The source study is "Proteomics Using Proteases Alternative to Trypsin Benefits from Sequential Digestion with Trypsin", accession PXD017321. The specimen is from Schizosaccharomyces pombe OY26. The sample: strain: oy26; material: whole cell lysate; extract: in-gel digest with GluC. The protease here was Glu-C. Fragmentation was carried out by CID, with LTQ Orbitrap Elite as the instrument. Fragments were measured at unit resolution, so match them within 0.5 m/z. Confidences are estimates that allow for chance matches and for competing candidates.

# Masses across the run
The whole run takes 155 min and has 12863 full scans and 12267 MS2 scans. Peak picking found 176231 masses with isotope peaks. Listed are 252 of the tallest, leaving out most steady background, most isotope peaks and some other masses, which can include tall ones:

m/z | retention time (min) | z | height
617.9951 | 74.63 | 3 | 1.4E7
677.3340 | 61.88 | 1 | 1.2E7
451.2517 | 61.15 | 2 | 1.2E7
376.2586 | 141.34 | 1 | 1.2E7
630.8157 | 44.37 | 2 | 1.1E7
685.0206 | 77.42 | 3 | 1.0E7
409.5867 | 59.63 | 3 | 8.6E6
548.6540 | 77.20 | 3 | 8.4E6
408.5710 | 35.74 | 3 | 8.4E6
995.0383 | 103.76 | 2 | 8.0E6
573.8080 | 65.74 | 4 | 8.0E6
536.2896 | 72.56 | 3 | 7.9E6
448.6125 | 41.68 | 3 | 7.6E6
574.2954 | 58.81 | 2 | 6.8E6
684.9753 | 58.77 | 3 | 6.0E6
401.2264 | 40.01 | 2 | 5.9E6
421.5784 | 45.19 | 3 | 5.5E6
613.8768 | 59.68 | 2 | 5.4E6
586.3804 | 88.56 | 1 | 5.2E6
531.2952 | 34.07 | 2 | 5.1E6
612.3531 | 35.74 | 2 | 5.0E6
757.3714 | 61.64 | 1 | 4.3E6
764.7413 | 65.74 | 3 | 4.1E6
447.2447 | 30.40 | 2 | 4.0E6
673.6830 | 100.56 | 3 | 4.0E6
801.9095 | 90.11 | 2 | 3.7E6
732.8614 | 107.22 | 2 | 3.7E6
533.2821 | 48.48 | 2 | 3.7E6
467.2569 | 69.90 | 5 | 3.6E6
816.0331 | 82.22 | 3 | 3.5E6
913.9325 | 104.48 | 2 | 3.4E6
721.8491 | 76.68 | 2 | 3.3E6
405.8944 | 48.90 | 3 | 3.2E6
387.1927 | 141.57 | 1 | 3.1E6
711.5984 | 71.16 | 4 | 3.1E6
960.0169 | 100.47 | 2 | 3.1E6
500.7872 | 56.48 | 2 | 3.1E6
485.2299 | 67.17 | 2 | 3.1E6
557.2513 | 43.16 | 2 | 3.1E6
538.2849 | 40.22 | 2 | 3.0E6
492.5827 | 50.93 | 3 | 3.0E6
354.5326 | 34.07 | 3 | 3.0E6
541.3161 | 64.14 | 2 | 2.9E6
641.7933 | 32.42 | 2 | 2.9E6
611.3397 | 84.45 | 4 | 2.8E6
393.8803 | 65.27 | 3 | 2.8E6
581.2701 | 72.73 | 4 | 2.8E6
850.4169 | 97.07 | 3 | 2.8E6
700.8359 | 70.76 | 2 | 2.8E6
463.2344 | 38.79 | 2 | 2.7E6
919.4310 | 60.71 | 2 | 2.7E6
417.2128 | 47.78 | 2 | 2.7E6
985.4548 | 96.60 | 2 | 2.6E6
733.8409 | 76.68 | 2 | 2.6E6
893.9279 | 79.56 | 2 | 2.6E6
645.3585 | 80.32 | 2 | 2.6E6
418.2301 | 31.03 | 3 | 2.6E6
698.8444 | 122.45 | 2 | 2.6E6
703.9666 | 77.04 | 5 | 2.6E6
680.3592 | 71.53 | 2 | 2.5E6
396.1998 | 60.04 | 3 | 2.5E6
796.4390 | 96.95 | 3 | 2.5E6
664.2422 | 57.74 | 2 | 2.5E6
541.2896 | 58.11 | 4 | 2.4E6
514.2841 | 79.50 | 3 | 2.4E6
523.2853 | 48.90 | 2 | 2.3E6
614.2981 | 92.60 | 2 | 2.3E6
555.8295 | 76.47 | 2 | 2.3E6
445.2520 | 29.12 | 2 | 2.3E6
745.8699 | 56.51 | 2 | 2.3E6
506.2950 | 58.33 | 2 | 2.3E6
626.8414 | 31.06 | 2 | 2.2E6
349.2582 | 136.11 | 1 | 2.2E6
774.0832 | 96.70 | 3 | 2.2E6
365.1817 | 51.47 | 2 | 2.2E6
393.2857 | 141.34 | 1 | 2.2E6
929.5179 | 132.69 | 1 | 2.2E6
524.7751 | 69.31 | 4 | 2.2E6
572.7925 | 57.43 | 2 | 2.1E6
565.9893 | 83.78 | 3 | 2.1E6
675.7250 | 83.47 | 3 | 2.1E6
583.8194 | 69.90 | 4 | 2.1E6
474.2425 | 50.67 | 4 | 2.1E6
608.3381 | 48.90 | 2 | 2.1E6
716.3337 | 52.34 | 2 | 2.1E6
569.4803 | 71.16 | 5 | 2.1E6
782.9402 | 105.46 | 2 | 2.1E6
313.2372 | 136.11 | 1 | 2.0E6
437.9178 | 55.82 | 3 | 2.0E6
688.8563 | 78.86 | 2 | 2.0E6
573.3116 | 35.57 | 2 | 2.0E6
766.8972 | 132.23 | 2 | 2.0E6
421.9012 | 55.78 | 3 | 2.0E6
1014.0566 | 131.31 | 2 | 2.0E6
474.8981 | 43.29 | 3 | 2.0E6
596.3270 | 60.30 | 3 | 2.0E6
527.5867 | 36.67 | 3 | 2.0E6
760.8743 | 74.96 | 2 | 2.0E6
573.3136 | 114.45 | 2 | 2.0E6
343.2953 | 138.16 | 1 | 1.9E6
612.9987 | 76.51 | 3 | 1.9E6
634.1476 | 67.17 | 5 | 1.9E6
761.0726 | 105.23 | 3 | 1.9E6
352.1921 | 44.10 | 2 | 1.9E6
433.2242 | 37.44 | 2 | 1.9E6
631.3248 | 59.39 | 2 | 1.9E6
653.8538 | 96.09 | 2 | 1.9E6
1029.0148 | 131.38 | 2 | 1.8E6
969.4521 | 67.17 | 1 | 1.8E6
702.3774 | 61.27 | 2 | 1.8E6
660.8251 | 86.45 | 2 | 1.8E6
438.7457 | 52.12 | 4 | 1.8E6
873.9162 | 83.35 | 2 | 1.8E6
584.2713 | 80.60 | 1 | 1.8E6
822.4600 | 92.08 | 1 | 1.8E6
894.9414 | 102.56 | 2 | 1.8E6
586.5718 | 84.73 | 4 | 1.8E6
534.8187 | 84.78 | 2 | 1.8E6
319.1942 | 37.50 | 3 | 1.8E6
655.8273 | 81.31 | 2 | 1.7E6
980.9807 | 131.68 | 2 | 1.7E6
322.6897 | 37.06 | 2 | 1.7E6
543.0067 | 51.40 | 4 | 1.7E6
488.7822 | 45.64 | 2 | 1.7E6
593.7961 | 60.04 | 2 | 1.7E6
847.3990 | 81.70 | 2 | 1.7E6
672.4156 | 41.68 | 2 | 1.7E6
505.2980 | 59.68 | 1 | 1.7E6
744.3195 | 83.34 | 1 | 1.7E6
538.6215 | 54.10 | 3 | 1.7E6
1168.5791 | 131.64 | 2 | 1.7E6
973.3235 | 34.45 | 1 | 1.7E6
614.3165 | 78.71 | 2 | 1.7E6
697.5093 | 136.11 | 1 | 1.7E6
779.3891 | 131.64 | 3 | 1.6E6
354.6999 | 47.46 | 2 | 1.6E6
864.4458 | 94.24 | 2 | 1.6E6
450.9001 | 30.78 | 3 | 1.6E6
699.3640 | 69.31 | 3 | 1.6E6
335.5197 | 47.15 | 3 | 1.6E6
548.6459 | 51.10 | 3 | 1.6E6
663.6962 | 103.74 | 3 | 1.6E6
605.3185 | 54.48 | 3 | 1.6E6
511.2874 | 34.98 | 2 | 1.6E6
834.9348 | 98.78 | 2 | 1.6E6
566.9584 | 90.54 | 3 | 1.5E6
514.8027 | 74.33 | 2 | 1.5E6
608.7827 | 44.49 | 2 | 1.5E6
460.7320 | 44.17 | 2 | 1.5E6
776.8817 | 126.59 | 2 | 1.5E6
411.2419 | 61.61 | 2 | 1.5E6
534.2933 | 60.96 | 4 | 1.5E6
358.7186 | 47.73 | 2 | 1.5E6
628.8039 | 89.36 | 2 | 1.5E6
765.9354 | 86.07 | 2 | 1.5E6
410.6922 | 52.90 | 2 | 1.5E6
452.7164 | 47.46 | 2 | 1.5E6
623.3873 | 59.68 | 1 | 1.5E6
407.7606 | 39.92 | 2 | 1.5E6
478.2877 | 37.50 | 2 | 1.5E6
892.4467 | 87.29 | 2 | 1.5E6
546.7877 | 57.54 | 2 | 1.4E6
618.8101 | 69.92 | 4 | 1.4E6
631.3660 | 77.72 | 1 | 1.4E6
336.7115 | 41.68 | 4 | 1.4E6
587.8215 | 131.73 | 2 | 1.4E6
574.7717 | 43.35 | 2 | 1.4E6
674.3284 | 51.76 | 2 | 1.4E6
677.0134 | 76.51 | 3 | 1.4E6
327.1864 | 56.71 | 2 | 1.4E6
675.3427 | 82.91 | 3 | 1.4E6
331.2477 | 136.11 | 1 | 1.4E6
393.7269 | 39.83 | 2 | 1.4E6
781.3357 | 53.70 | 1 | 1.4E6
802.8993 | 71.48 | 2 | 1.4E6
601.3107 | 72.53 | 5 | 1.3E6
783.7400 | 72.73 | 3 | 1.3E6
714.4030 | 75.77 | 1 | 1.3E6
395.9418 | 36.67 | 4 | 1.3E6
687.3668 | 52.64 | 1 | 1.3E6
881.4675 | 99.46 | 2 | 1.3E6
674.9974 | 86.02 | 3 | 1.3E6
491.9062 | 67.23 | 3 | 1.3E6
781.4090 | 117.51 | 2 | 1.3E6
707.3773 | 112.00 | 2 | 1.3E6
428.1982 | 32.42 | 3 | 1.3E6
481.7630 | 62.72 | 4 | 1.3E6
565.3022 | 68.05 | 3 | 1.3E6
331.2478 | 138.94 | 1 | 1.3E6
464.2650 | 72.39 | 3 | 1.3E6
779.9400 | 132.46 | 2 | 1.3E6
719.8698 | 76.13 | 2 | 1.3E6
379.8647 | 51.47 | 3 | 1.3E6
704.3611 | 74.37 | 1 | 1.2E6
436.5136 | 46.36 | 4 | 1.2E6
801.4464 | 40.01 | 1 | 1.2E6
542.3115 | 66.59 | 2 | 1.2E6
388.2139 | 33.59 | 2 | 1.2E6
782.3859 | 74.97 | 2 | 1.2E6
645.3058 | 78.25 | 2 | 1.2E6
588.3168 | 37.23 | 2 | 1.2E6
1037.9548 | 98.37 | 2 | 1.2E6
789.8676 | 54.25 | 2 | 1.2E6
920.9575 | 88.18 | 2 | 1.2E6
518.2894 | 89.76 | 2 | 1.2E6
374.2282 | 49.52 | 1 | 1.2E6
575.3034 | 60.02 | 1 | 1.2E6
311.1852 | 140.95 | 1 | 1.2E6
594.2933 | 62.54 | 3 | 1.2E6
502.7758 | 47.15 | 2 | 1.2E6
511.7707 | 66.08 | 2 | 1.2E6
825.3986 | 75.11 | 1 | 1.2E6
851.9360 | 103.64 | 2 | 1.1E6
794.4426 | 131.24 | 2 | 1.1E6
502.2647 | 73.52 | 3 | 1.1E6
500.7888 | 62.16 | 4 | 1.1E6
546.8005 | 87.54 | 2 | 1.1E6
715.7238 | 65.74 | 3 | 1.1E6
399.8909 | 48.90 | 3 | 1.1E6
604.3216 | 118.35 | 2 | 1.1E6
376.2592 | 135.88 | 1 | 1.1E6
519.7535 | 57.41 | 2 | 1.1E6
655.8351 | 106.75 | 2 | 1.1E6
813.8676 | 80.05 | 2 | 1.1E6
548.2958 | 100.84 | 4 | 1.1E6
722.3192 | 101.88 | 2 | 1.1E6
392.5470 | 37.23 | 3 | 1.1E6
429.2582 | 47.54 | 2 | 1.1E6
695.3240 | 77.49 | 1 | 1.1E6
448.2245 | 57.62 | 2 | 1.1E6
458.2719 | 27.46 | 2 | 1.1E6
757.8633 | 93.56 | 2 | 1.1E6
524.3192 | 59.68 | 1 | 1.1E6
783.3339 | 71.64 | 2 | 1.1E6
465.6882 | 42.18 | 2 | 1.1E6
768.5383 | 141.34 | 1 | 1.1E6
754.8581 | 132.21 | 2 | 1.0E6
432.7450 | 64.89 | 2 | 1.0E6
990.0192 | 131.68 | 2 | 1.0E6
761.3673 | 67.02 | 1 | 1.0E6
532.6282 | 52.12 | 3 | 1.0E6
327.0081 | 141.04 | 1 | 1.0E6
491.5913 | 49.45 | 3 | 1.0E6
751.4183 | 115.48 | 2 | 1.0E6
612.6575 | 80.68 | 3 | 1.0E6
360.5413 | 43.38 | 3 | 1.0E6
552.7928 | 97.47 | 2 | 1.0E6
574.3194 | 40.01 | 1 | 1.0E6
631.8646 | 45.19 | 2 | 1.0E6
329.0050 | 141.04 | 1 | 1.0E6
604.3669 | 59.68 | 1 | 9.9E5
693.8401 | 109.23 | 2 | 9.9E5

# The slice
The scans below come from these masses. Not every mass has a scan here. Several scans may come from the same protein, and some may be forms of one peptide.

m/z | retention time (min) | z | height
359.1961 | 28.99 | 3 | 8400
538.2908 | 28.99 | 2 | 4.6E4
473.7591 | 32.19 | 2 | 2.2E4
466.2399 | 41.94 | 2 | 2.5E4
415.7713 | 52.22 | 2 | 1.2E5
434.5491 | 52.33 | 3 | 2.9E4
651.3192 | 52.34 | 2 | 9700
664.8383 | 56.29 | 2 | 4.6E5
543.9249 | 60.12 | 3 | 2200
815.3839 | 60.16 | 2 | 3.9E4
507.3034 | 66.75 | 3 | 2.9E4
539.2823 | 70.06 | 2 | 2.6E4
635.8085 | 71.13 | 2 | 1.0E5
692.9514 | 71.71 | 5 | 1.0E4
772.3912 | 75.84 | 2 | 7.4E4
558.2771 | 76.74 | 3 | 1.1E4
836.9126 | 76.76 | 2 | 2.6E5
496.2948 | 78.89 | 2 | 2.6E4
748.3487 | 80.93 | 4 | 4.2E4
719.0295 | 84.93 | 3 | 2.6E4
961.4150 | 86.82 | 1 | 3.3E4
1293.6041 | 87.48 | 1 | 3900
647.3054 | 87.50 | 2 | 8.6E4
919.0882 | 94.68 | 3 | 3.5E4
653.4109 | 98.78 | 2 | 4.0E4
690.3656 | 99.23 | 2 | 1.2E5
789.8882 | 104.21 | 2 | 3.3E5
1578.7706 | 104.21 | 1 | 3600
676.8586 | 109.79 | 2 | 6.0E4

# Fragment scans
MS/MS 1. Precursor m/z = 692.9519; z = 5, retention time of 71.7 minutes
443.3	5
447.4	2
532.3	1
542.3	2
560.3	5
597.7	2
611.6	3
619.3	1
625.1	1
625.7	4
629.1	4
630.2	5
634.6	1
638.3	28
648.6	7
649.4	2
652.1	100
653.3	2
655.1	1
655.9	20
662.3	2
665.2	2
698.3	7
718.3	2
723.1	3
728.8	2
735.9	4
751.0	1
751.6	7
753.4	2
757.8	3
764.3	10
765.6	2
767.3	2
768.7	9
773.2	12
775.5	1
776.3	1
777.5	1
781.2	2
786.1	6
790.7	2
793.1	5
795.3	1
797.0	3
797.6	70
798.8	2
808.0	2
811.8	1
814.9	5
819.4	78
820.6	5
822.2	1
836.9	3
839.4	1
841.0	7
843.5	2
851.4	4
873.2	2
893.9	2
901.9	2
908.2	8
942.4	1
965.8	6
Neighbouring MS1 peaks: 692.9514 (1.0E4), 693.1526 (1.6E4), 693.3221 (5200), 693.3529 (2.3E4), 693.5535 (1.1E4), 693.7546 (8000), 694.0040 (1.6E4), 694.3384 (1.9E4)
What each peak is: no ion series assigned
Best hit: not identified

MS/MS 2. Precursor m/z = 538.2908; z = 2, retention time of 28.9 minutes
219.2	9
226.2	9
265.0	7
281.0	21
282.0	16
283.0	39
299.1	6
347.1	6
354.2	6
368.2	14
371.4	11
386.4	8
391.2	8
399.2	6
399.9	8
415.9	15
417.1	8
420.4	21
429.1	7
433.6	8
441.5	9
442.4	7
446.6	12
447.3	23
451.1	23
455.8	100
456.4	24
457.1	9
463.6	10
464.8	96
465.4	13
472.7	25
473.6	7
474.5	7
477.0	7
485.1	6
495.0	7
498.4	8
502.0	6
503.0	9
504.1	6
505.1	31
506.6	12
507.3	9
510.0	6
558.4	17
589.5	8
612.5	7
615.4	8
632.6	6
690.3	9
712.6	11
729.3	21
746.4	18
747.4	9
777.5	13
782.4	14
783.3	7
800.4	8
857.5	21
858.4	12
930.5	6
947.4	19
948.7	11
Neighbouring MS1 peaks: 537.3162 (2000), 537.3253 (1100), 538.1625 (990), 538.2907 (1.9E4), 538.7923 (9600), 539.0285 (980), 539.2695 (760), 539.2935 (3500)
What each peak is:
m/z 219.2: y2
m/z 299.1: b3
m/z 347.1: y3
m/z 368.2: b4-H2O
m/z 386.4: b4
m/z 455.8: b10-H2O 2+
m/z 464.8: b10 2+
m/z 558.4: b6
m/z 615.4: b7
m/z 690.3: y7
m/z 729.3: b8
m/z 777.5: y8
m/z 857.5: b9
m/z 858.4: b9 iso1
m/z 930.5: y10-NH3
m/z 947.4: y10
Best hit: KGLSTAGNKAE
Assignment confidence: firm
Close rivals: none

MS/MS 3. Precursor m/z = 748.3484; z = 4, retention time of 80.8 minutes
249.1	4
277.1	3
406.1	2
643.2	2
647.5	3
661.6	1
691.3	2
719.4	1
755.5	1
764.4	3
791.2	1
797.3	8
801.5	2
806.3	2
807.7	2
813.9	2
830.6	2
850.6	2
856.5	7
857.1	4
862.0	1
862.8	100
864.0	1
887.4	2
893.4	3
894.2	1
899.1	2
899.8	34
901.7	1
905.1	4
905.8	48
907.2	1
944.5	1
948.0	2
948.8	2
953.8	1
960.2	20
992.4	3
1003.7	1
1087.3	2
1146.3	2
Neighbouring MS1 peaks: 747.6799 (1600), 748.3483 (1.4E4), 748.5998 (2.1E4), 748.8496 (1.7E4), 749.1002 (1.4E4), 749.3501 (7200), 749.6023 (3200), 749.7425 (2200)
What each peak is:
m/z 249.1: a2
m/z 797.3: y21 3+
m/z 806.3: y7
m/z 862.8: y23 3+
m/z 905.8: y24 3+
m/z 960.2: y25 3+
m/z 992.4: y9
Best hit: IYEPVTDGTKDQC[Carbamidomethyl]YISKSVDATSHFE
Assignment confidence: good
Close rivals: none

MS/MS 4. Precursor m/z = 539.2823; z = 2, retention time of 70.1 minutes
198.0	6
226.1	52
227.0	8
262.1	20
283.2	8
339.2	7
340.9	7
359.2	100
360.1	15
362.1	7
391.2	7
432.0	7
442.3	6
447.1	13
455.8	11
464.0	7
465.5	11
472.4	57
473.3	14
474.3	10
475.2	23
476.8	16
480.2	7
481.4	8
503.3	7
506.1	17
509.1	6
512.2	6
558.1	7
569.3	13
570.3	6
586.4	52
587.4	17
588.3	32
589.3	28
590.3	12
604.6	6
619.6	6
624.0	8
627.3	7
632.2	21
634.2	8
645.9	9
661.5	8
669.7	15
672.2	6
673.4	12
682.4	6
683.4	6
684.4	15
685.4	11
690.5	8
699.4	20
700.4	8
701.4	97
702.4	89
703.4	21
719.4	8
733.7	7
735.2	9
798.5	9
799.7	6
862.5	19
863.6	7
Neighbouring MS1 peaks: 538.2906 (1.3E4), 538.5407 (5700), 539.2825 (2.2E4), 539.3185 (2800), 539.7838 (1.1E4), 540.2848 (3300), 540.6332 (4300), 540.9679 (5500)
What each peak is:
m/z 262.1: y2
m/z 359.2: y3
m/z 360.1: y3 iso1
m/z 475.2: y9 2+
m/z 588.3: b5-NH3
m/z 673.4: y7
m/z 701.4: b7-H2O
m/z 719.4: b7
m/z 798.5: b8-H2O
m/z 799.7: b8-H2O iso1
Best hit: KYLAEGGPDK
Assignment confidence: speculative
Close rivals: RDAIFIVDE [speculative]
The evidence is split between these peptides.

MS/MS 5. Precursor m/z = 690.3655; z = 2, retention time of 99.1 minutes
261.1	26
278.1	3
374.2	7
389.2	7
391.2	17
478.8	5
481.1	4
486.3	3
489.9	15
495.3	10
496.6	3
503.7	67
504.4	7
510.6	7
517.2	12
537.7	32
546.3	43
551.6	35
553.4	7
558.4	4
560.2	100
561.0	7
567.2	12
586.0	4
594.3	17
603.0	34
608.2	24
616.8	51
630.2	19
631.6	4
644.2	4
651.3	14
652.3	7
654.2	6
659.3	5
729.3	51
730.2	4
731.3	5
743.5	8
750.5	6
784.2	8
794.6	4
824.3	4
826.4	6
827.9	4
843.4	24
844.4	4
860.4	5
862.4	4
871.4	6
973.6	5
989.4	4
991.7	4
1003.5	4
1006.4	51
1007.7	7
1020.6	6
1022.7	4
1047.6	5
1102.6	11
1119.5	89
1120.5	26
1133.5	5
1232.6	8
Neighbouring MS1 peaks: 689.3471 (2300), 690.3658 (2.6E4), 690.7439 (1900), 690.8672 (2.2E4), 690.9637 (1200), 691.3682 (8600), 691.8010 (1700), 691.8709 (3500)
What each peak is:
m/z 261.1: y2
m/z 374.2: y3
m/z 389.2: b3
m/z 503.7: b8 2+
m/z 517.2: b4
m/z 560.2: b9 2+
m/z 616.8: b10 2+
m/z 630.2: b5
m/z 651.3: y5
m/z 652.3: y5 iso1
m/z 729.3: b6
m/z 730.2: b6 iso1
m/z 750.5: y6
m/z 826.4: b7-NH3
m/z 843.4: b7
m/z 844.4: b7 iso1
m/z 989.4: b8-NH3
m/z 1006.4: b8
m/z 1102.6: y9-H2O or b9-NH3
m/z 1119.5: b9
m/z 1232.6: b10
Best hit: C[Carbamidomethyl]VEKIVNYLLE
Assignment confidence: firm
Close rivals: none

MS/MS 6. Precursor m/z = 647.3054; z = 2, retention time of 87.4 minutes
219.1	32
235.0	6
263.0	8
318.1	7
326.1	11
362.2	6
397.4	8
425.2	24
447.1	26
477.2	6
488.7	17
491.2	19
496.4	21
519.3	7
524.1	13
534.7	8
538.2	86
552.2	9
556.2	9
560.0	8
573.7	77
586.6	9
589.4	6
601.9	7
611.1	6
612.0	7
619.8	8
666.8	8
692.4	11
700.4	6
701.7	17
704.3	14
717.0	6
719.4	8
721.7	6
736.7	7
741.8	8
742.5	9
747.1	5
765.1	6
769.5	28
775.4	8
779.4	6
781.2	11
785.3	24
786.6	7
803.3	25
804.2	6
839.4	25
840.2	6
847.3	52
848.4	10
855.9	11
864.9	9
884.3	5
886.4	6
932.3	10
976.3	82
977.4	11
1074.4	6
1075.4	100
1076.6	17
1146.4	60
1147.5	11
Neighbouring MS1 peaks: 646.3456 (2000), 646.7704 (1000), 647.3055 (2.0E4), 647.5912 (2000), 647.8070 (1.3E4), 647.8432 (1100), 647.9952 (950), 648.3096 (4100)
What each peak is:
m/z 219.1: y2
m/z 235.0: a2
m/z 263.0: b2
m/z 318.1: y3
m/z 362.2: b3
m/z 447.1: y4
m/z 491.2: b4
m/z 785.3: y7-H2O
m/z 803.3: y7
m/z 804.2: y7 iso1
m/z 847.3: b7
m/z 848.4: b7 iso1
m/z 932.3: y8
m/z 976.3: b8
m/z 977.4: b8 iso1
m/z 1075.4: b9
m/z 1146.4: b10
m/z 1147.5: b10 iso1
Best hit: VYVEC[Carbamidomethyl]PVEVAE
Assignment confidence: firm
Close rivals: none

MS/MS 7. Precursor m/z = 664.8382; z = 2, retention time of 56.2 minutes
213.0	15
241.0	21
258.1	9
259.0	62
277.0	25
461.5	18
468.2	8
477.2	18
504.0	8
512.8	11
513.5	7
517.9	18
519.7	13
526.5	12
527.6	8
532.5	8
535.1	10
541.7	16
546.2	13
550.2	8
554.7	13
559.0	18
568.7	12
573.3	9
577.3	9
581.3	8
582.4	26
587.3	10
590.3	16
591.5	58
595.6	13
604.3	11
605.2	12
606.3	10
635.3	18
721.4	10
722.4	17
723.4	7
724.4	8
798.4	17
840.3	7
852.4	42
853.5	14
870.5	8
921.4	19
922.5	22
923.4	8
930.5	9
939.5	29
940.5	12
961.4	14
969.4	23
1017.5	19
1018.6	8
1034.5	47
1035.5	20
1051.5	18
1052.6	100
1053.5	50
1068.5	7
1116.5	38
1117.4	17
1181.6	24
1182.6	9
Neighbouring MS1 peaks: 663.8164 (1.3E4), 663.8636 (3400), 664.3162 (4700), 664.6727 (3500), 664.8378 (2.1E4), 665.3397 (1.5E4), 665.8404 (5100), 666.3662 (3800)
What each peak is:
m/z 213.0: b2
m/z 277.0: y2
m/z 468.2: b5-H2O
m/z 477.2: y4
m/z 559.0: y10 2+
m/z 587.3: y5-H2O
m/z 591.5: b11 2+
m/z 605.2: y5
m/z 724.4: b7
m/z 852.4: b8
m/z 853.5: b8 iso1
m/z 921.4: b9-H2O
m/z 922.5: b9-NH3
m/z 923.4: b9-NH3 iso1
m/z 930.5: y8
m/z 939.5: b9
m/z 940.5: b9 iso1
m/z 1017.5: y9
m/z 1018.6: y9 iso1
m/z 1034.5: b10-H2O
m/z 1052.6: b10
m/z 1053.5: b10 iso1
m/z 1116.5: y10
m/z 1117.4: y10 iso1
m/z 1181.6: b11
m/z 1182.6: b11 iso1
Best hit: IVVSSHTQSIEE
Assignment confidence: firm
Close rivals: none

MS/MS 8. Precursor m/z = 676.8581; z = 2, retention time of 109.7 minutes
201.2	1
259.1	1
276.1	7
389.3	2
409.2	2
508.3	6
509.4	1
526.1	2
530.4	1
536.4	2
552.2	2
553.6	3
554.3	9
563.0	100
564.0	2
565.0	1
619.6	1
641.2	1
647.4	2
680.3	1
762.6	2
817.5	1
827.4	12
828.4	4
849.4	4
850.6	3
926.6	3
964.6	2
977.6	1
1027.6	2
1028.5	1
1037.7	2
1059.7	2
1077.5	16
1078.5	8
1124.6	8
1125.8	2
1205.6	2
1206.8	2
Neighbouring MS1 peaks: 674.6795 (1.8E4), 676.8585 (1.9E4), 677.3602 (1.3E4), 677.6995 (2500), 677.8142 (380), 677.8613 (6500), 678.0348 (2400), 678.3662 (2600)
What each peak is:
m/z 276.1: y2
m/z 389.3: y3
m/z 508.3: b5-H2O
m/z 509.4: b5-H2O iso1
m/z 526.1: b5
m/z 536.4: y4
m/z 554.3: y9-H2O 2+ or y9-NH3 2+
m/z 563.0: y9 2+
m/z 827.4: y6
m/z 828.4: y6 iso1
m/z 926.6: y7
m/z 1077.5: b9
m/z 1078.5: b9 iso1
m/z 1124.6: y9
m/z 1125.8: y9 iso1
Best hit: DLPTVYQFIKE
Assignment confidence: firm
Close rivals: none

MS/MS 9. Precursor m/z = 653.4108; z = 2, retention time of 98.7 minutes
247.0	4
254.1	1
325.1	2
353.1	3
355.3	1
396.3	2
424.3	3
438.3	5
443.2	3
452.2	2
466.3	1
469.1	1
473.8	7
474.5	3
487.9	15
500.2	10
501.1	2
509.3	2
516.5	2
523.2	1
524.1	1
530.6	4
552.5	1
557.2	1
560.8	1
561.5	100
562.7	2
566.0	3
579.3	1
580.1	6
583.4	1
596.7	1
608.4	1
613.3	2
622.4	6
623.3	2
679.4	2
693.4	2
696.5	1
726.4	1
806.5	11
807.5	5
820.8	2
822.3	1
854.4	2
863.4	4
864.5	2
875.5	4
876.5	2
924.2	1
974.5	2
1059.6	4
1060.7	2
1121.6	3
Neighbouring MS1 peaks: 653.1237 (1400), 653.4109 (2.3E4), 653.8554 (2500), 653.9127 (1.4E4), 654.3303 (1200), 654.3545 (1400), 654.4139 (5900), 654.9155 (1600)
What each peak is:
m/z 247.0: y2
m/z 424.3: a5
m/z 443.2: y4
m/z 500.2: y5
m/z 501.1: y5 iso1
m/z 561.5: y11 2+
m/z 613.3: y6
m/z 693.4: b7
m/z 806.5: b8
m/z 807.5: b8 iso1
m/z 854.4: y8
m/z 863.4: b9
m/z 864.5: b9 iso1
m/z 1059.6: b11
m/z 1060.7: b11 iso1
m/z 1121.6: y11
Best hit: IAPGLKLLGPVVE
Assignment confidence: firm
Close rivals: none

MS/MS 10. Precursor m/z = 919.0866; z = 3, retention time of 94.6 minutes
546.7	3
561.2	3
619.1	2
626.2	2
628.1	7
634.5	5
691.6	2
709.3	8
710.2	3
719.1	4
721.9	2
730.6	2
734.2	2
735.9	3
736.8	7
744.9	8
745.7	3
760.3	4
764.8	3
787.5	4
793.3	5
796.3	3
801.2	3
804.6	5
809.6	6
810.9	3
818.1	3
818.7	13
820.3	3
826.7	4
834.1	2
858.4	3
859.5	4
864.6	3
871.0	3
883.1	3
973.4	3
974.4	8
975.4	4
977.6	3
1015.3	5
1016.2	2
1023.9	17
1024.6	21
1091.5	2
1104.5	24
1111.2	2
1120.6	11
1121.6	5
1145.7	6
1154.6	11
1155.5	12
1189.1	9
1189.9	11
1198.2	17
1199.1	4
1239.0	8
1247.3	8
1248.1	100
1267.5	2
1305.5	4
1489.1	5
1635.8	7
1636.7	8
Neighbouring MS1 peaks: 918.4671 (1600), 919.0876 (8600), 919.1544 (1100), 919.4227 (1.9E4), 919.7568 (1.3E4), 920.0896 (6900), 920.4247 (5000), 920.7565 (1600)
What each peak is:
m/z 634.5: y11 2+
m/z 709.3: y6
m/z 710.2: y6 iso1
m/z 744.9: b12 2+
m/z 818.7: b13 2+
m/z 974.4: b16 2+
m/z 977.6: b8
m/z 1023.9: b17 2+
m/z 1091.5: b9
m/z 1104.5: b18 2+
m/z 1120.6: y10
m/z 1121.6: y10 iso1
m/z 1154.6: b19 2+
m/z 1189.1: b20-H2O 2+
m/z 1198.2: b20 2+
m/z 1635.8: b13
m/z 1636.7: b13 iso1
Best hit: RDC[Carbamidomethyl]FPSTLNYYAFPKSVC[Carbamidomethyl]TSVNE
Assignment confidence: firm
Close rivals: none

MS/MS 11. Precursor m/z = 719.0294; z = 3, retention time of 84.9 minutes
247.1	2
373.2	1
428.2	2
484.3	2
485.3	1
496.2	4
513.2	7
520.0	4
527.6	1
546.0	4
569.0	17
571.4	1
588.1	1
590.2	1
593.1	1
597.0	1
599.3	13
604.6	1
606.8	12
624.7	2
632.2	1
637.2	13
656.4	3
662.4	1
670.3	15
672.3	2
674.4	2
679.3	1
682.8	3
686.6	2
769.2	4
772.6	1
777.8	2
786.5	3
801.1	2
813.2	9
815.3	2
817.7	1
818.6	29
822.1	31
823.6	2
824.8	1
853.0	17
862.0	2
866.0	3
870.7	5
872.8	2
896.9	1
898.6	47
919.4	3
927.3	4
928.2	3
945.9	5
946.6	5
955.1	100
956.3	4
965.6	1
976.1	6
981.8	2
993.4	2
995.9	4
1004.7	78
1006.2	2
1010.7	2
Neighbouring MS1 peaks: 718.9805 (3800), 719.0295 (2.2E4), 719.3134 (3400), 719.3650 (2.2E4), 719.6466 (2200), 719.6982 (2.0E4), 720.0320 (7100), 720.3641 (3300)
What each peak is:
m/z 599.3: b16 3+
m/z 606.8: b11 2+
m/z 637.2: b17 3+
m/z 670.3: b18 3+
m/z 786.5: y14 2+
m/z 818.6: b15 2+
m/z 898.6: b16 2+ or b8
m/z 955.1: b17 2+
m/z 1004.7: b18 2+
Best hit: TYYVGDKAKANPDLVC[Carbamidomethyl]LVE
Assignment confidence: good
Close rivals: none

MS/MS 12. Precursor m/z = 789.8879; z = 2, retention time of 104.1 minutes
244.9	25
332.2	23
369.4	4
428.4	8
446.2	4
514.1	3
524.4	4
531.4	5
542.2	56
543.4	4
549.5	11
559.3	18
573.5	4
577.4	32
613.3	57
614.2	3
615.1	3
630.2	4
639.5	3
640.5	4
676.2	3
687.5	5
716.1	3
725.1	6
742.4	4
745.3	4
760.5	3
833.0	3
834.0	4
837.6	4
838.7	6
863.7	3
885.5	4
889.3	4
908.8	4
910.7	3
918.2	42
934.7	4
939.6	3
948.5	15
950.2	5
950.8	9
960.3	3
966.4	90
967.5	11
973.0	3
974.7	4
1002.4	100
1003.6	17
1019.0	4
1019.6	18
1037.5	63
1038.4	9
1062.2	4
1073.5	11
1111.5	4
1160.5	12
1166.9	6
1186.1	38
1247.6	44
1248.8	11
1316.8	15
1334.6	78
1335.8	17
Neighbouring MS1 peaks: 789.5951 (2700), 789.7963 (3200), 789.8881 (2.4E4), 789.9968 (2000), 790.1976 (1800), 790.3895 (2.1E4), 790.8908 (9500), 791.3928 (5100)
What each peak is:
m/z 244.9: y2
m/z 332.2: y3
m/z 542.2: y5
m/z 559.3: b6-H2O
m/z 577.4: b6
m/z 613.3: y6
m/z 614.2: y6 iso1
m/z 742.4: y7
m/z 948.5: b9-H2O
m/z 966.4: b9
m/z 967.5: b9 iso1
m/z 1002.4: y9
m/z 1003.6: y9 iso1
m/z 1037.5: b10
m/z 1038.4: b10 iso1
m/z 1073.5: y10
m/z 1160.5: y11
m/z 1247.6: b12
m/z 1248.8: b12 iso1
m/z 1334.6: b13
m/z 1335.8: b13 iso1
Best hit: FTGISAPYEAPISPE
Assignment confidence: firm
Close rivals: none

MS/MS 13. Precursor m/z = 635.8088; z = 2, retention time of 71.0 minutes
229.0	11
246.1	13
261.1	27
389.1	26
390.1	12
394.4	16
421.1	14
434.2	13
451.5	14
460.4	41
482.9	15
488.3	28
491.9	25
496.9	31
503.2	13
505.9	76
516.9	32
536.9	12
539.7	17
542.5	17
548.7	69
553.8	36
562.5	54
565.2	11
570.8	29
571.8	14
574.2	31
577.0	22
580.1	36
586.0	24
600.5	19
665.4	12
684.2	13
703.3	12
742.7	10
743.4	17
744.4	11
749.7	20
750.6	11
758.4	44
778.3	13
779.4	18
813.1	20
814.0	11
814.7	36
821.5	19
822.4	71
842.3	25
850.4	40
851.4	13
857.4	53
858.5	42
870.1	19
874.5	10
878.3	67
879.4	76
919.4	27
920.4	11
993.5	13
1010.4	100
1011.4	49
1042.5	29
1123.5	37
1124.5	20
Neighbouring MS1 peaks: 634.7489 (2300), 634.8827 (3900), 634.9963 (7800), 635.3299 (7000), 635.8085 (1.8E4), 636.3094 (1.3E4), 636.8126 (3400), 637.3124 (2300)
What each peak is:
m/z 229.0: b2
m/z 261.1: y2
m/z 421.1: y3
m/z 505.9: b9 2+
m/z 665.4: b6
m/z 743.4: y6
m/z 779.4: b7
m/z 842.3: y7
m/z 850.4: b8
m/z 851.4: b8 iso1
m/z 1010.4: b9
m/z 1011.4: b9 iso1
m/z 1042.5: y9
m/z 1123.5: b10
m/z 1124.5: b10 iso1
Best hit: LDSIVHNAC[Carbamidomethyl]IE
Assignment confidence: firm
Close rivals: none

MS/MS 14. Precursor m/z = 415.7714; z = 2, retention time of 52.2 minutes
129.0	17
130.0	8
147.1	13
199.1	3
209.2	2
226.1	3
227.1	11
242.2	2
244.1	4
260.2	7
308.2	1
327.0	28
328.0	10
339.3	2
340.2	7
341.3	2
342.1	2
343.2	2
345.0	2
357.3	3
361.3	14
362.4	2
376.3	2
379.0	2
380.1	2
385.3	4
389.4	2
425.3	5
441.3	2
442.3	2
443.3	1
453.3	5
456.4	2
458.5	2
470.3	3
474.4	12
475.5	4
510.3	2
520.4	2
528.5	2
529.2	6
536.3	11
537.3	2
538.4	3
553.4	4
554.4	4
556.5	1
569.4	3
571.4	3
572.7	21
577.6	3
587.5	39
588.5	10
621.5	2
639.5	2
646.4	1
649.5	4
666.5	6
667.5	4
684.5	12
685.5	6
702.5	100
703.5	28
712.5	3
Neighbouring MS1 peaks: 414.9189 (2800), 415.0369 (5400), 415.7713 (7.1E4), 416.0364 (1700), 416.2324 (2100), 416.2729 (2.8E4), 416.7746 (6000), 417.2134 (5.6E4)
What each peak is:
m/z 129.0: y1-H2O
m/z 147.1: y1
m/z 226.1: b2-H2O
m/z 227.1: b2-NH3
m/z 244.1: b2
m/z 260.2: y2
m/z 340.2: b3-NH3
m/z 357.3: b3
m/z 361.3: y3
m/z 362.4: y3 iso1
m/z 453.3: b4-NH3
m/z 456.4: y4-H2O
m/z 470.3: b4
m/z 474.4: y4
m/z 475.5: y4 iso1
m/z 553.4: b5-H2O
m/z 554.4: b5-NH3
m/z 569.4: y5-H2O
m/z 571.4: b5
m/z 587.5: y5
m/z 588.5: y5 iso1
m/z 666.5: b6-H2O
m/z 684.5: b6
m/z 702.5: y6
m/z 703.5: y6 iso1
Best hit: KDLITLK
Assignment confidence: firm
Close rivals: none

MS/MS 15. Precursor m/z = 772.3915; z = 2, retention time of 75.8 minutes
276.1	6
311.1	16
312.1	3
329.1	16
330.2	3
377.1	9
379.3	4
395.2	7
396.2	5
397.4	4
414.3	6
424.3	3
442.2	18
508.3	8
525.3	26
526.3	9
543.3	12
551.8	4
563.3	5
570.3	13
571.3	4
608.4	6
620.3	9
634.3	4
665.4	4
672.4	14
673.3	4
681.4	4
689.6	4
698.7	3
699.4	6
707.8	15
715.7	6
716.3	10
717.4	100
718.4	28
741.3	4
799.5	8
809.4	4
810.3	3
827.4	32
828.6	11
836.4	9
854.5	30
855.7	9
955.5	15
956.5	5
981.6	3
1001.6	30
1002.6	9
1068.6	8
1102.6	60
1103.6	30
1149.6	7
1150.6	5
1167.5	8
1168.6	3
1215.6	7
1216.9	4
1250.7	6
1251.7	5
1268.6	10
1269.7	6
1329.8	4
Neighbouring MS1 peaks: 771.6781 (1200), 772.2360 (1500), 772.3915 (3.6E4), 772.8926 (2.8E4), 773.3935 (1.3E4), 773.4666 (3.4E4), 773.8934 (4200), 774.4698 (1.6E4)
What each peak is:
m/z 276.1: y2
m/z 311.1: b3-H2O
m/z 329.1: b3
m/z 377.1: y3
m/z 414.3: a4
m/z 424.3: b4-H2O
m/z 442.2: b4
m/z 525.3: b5-H2O
m/z 543.3: b5
m/z 551.8: y10 2+
m/z 563.3: y5
m/z 608.4: y11 2+
m/z 620.3: y6
m/z 665.4: y12 2+
m/z 672.4: b6-H2O
m/z 699.4: y7-H2O
m/z 716.3: y13 2+
m/z 717.4: y7
m/z 718.4: y7 iso1
m/z 809.4: b7-H2O
m/z 827.4: b7
m/z 836.4: y8-H2O
m/z 854.5: y8
m/z 855.7: y8 iso1
m/z 981.6: b9
m/z 1001.6: y9
m/z 1002.6: y9 iso1
m/z 1068.6: b10
m/z 1102.6: y10
m/z 1103.6: y10 iso1
m/z 1149.6: b11-H2O
m/z 1167.5: b11
m/z 1168.6: b11 iso1
m/z 1215.6: y11
m/z 1250.7: b12-H2O
m/z 1268.6: b12
m/z 1269.7: b12 iso1
m/z 1329.8: y12
Best hit: [Acetyl]-ATNITFHPGSVTKE
Assignment confidence: firm
Close rivals: none

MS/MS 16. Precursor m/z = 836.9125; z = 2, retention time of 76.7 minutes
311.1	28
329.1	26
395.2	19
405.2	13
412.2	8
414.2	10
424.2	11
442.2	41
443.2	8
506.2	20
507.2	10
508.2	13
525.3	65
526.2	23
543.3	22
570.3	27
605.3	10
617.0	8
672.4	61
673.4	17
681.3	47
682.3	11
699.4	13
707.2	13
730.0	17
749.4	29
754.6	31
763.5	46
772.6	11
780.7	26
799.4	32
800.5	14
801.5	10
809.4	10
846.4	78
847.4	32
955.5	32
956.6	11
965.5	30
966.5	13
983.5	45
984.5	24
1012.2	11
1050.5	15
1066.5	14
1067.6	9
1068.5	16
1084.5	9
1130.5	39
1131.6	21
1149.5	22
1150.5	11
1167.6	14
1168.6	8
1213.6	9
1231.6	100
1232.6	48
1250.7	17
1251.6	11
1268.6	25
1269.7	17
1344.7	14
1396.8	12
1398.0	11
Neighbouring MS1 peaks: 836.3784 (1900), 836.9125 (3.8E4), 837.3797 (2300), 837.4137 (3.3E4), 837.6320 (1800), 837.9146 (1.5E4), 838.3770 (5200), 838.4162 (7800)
Against scan 15, the neutral mass is about 129.04 Da heavier. The peaks in common include scan 15's b3, b4, b5, b10, b11 and b12. Moved by the same mass: scan 15's y2 to 405.2 (y3 here), y3 to 506.2 (y4 here), y6 to 749.4 (y7 here), y7 to 846.4 (y8 here), y8 to 983.5 (y9 here).
What each peak is:
m/z 311.1: b3-H2O
m/z 329.1: b3
m/z 405.2: y3
m/z 414.2: a4
m/z 424.2: b4-H2O
m/z 442.2: b4
m/z 443.2: b4 iso1
m/z 506.2: y4
m/z 525.3: b5-H2O
m/z 543.3: b5
m/z 605.3: y5
m/z 672.4: b6-H2O
m/z 730.0: y13 2+
m/z 749.4: y7
m/z 763.5: b14 2+
m/z 809.4: b7-H2O
m/z 846.4: y8
m/z 847.4: y8 iso1
m/z 965.5: y9-H2O
m/z 966.5: y9-H2O iso1
m/z 983.5: y9
m/z 984.5: y9 iso1
m/z 1050.5: b10-H2O
m/z 1068.5: b10
m/z 1130.5: y10
m/z 1131.6: y10 iso1
m/z 1149.5: b11-H2O
m/z 1150.5: b11-H2O iso1
m/z 1167.6: b11
m/z 1168.6: b11 iso1
m/z 1213.6: y11-H2O
m/z 1231.6: y11
m/z 1232.6: y11 iso1
m/z 1268.6: b12
m/z 1269.7: b12 iso1
m/z 1344.7: y12
m/z 1396.8: b13
Best hit: [Acetyl]-ATNITFHPGSVTKEE
Assignment confidence: firm
Close rivals: none

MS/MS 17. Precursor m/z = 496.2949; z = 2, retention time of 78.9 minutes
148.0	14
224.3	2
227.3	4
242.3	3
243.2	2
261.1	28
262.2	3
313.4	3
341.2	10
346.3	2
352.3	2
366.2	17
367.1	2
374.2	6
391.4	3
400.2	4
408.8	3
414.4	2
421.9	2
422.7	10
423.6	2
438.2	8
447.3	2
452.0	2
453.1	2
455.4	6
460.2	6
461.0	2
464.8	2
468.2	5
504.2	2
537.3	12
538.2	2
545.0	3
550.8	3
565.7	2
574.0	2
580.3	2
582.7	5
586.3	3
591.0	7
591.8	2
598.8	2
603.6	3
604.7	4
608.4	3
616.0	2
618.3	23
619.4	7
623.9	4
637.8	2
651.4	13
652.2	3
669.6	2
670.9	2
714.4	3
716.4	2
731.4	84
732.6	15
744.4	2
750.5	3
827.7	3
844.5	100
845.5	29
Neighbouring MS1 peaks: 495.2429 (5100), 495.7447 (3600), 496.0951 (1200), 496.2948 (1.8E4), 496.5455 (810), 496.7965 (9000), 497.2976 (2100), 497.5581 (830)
Against scan 5, this peptide measures about 388.14 Da lighter. Shared peaks include that scan's y2, y3, y5 and y6. Moved by the same mass, divided by the ion's charge: scan 5's b6 to 341.2 (b3 here), b7 to 455.4 (b4 here), b8 to 618.3 (b5 here), b9 to 731.4 (b6 here), b9 2+ to 366.2 (b6 2+ here).
What each peak is:
m/z 148.0: y1
m/z 261.1: y2
m/z 341.2: b3
m/z 366.2: b6 2+
m/z 374.2: y3
m/z 422.7: b7 2+
m/z 438.2: b4-NH3
m/z 455.4: b4
m/z 537.3: y4
m/z 538.2: y4 iso1
m/z 618.3: b5
m/z 619.4: b5 iso1
m/z 651.4: y5
m/z 652.2: y5 iso1
m/z 714.4: b6-NH3
m/z 731.4: b6
m/z 732.6: b6 iso1
m/z 750.5: y6
m/z 844.5: b7
Best hit: KIVNYLLE
Assignment confidence: firm
Close rivals: none

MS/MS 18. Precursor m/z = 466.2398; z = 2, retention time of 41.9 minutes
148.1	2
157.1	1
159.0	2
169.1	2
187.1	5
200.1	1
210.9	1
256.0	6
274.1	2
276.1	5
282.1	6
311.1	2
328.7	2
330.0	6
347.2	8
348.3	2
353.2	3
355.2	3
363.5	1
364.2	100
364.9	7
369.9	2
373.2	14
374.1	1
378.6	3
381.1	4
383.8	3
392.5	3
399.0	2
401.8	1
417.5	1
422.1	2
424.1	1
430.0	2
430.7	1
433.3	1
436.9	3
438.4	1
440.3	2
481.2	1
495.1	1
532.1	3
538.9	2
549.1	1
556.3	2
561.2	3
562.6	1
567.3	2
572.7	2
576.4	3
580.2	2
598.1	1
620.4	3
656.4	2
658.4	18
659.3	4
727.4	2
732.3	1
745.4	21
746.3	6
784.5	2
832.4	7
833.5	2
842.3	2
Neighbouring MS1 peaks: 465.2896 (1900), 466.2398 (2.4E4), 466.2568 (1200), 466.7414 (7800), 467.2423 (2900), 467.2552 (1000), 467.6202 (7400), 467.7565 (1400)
What each peak is:
m/z 148.1: y1
m/z 169.1: b2-H2O
m/z 187.1: b2
m/z 256.0: b3-H2O
m/z 276.1: y2
m/z 347.2: y3
m/z 353.2: b4-H2O
m/z 364.2: y7-H2O 2+
m/z 373.2: y7 2+
m/z 561.2: y5
m/z 658.4: y6
m/z 659.3: y6 iso1
m/z 745.4: y7
m/z 746.3: y7 iso1
m/z 832.4: y8
m/z 833.5: y8 iso1
Best hit: VSSPDVAKE
Assignment confidence: firm
Close rivals: none

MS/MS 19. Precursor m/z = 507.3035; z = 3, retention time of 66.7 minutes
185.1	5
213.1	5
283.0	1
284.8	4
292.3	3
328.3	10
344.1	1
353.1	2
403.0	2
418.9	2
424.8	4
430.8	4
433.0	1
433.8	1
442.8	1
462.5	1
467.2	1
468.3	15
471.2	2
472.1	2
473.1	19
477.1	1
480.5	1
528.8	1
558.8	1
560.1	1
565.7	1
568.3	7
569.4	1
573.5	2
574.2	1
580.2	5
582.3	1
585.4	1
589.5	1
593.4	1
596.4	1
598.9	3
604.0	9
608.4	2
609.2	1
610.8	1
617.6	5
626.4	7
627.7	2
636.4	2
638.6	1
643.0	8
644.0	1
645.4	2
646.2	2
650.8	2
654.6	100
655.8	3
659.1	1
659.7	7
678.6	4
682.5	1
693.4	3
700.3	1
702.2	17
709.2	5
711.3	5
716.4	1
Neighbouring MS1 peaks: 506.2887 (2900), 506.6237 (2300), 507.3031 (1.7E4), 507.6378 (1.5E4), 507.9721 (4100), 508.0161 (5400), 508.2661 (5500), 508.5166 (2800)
What each peak is:
m/z 213.1: b2
m/z 284.8: y6 2+
m/z 328.3: y7 2+
m/z 604.0: y12 2+
m/z 654.6: b6 or y13 2+
m/z 702.2: y14-H2O 2+
Best hit: VLTARLPNSPGGPLK
Assignment confidence: firm
Close rivals: none

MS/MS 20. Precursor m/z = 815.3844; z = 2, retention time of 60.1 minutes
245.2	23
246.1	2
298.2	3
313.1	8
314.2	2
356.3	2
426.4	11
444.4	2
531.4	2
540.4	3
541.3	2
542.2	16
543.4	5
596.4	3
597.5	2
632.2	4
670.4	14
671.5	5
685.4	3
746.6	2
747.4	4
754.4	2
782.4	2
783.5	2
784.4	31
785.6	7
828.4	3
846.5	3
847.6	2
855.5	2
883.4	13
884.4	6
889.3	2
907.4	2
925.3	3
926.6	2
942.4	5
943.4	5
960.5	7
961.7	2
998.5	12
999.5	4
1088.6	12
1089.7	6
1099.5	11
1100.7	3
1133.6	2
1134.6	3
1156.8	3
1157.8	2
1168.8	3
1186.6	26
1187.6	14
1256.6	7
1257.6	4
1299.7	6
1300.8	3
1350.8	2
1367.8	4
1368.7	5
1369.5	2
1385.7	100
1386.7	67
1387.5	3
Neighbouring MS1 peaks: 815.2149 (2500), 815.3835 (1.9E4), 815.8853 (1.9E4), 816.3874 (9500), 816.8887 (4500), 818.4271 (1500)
What each peak is:
m/z 245.2: y2
m/z 313.1: b3-H2O
m/z 426.4: b4-H2O
m/z 542.2: y5
m/z 543.4: y5 iso1
m/z 632.2: b6
m/z 670.4: y6
m/z 671.5: y6 iso1
m/z 747.4: b7
m/z 784.4: y7
m/z 828.4: b8-H2O
m/z 846.5: b8
m/z 847.6: b8 iso1
m/z 883.4: y8
m/z 884.4: y8 iso1
m/z 942.4: b9-H2O
m/z 960.5: b9
m/z 961.7: b9 iso1
m/z 998.5: y9
m/z 999.5: y9 iso1
m/z 1088.6: b10
m/z 1089.7: b10 iso1
m/z 1099.5: y10
m/z 1100.7: y10 iso1
m/z 1186.6: y11
m/z 1187.6: y11 iso1
m/z 1256.6: b12
m/z 1257.6: b12 iso1
m/z 1299.7: y12
m/z 1300.8: y12 iso1
m/z 1367.8: b13-H2O
m/z 1368.7: b13-NH3
m/z 1369.5: b13-NH3 iso1
m/z 1385.7: b13
m/z 1386.7: b13 iso1
Best hit: NDTISTDVNKPAEPE
Assignment confidence: firm
Close rivals: none

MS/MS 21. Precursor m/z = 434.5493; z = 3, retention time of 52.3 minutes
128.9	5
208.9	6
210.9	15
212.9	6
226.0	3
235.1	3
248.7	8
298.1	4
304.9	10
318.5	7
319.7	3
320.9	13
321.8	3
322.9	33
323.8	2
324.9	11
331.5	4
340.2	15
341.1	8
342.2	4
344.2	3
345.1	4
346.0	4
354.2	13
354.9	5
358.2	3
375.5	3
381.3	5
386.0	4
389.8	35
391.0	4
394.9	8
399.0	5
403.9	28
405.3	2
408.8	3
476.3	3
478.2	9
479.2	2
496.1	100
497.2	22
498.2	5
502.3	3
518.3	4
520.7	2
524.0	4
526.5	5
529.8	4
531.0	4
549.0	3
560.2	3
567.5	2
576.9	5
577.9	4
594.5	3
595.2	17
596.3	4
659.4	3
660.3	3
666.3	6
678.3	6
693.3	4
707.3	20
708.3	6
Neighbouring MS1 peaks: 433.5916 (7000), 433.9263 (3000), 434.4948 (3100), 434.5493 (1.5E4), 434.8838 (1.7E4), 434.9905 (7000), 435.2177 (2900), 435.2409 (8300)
What each peak is:
m/z 324.9: y6-H2O 2+
m/z 354.2: b6 2+
m/z 394.9: b7-H2O 2+
m/z 399.0: y3
m/z 403.9: b7 2+
m/z 478.2: y4-H2O or y8-H2O 2+
m/z 496.1: y4
m/z 497.2: y4 iso1
m/z 595.2: y5
m/z 596.3: y5 iso1
m/z 666.3: y6
m/z 707.3: b6
m/z 708.3: b6 iso1
Best hit: IKSC[Carbamidomethyl]FAVPHNE
Assignment confidence: firm
Close rivals: none

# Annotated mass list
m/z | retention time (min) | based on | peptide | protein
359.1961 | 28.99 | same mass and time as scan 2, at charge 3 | KGLSTAGNKAE | mlo1
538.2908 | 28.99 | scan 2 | KGLSTAGNKAE | mlo1
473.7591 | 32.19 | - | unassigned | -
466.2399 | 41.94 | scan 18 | VSSPDVAKE | mlo1
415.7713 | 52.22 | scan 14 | KDLITLK | met14
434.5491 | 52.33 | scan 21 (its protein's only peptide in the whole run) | IKSC[Carbamidomethyl]FAVPHNE | eif3f (rests on one peptide)
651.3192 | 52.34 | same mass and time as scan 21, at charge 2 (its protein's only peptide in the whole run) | IKSC[Carbamidomethyl]FAVPHNE | eif3f (rests on one peptide)
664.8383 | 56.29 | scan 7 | IVVSSHTQSIEE | met14
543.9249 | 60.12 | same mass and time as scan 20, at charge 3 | NDTISTDVNKPAEPE | mlo1
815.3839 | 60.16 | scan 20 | NDTISTDVNKPAEPE | mlo1
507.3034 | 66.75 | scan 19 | VLTARLPNSPGGPLK | fma1
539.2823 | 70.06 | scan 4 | KYLAEGGPDK (only a guess) | -
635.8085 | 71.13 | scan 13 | LDSIVHNAC[Carbamidomethyl]IE | fma1
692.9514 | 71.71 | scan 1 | unassigned | -
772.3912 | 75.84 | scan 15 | [Acetyl]-ATNITFHPGSVTKE | met14
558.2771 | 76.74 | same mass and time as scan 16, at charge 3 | [Acetyl]-ATNITFHPGSVTKEE | met14
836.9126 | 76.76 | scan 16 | [Acetyl]-ATNITFHPGSVTKEE | met14
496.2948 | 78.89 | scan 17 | KIVNYLLE | met14
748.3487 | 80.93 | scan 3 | IYEPVTDGTKDQC[Carbamidomethyl]YISKSVDATSHFE | gdi1
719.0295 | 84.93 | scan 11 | TYYVGDKAKANPDLVC[Carbamidomethyl]LVE | fma1
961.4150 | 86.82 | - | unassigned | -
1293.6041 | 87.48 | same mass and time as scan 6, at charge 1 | VYVEC[Carbamidomethyl]PVEVAE | met14
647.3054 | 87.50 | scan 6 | VYVEC[Carbamidomethyl]PVEVAE | met14
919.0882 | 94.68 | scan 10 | RDC[Carbamidomethyl]FPSTLNYYAFPKSVC[Carbamidomethyl]TSVNE | fma1
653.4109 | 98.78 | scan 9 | IAPGLKLLGPVVE | gdi1
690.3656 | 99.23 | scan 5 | C[Carbamidomethyl]VEKIVNYLLE | met14
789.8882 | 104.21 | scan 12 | FTGISAPYEAPISPE | met14
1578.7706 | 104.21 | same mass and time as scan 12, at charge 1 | FTGISAPYEAPISPE | met14
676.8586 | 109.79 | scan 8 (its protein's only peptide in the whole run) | DLPTVYQFIKE | ats1 (rests on one peptide)

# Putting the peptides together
- Scans 2, 18 and 20: 3 peptides of Protein mlo1 (mlo1, O74871). These scans cover residues 19-29, 70-84 and 137-145 of its 245 residues.
- Scans 3 and 9: 2 peptides of Probable secretory pathway GDP dissociation inhibitor 1 (gdi1, Q10305). These scans cover residues 366-378 and 386-411 of its 440 residues.
- Scans 5, 6, 7, 12, 14, 15, 16 and 17: 8 peptides of Adenylyl-sulfate kinase (met14, Q9P7G9). These scans cover residues 2-16, 129-139 and 158-202 of its 202 residues.
- Scans 10, 11, 13 and 19: 4 peptides of Methionine aminopeptidase 1 (fma1, O59730). These scans cover residues 155-188, 224-242 and 365-379 of its 379 residues.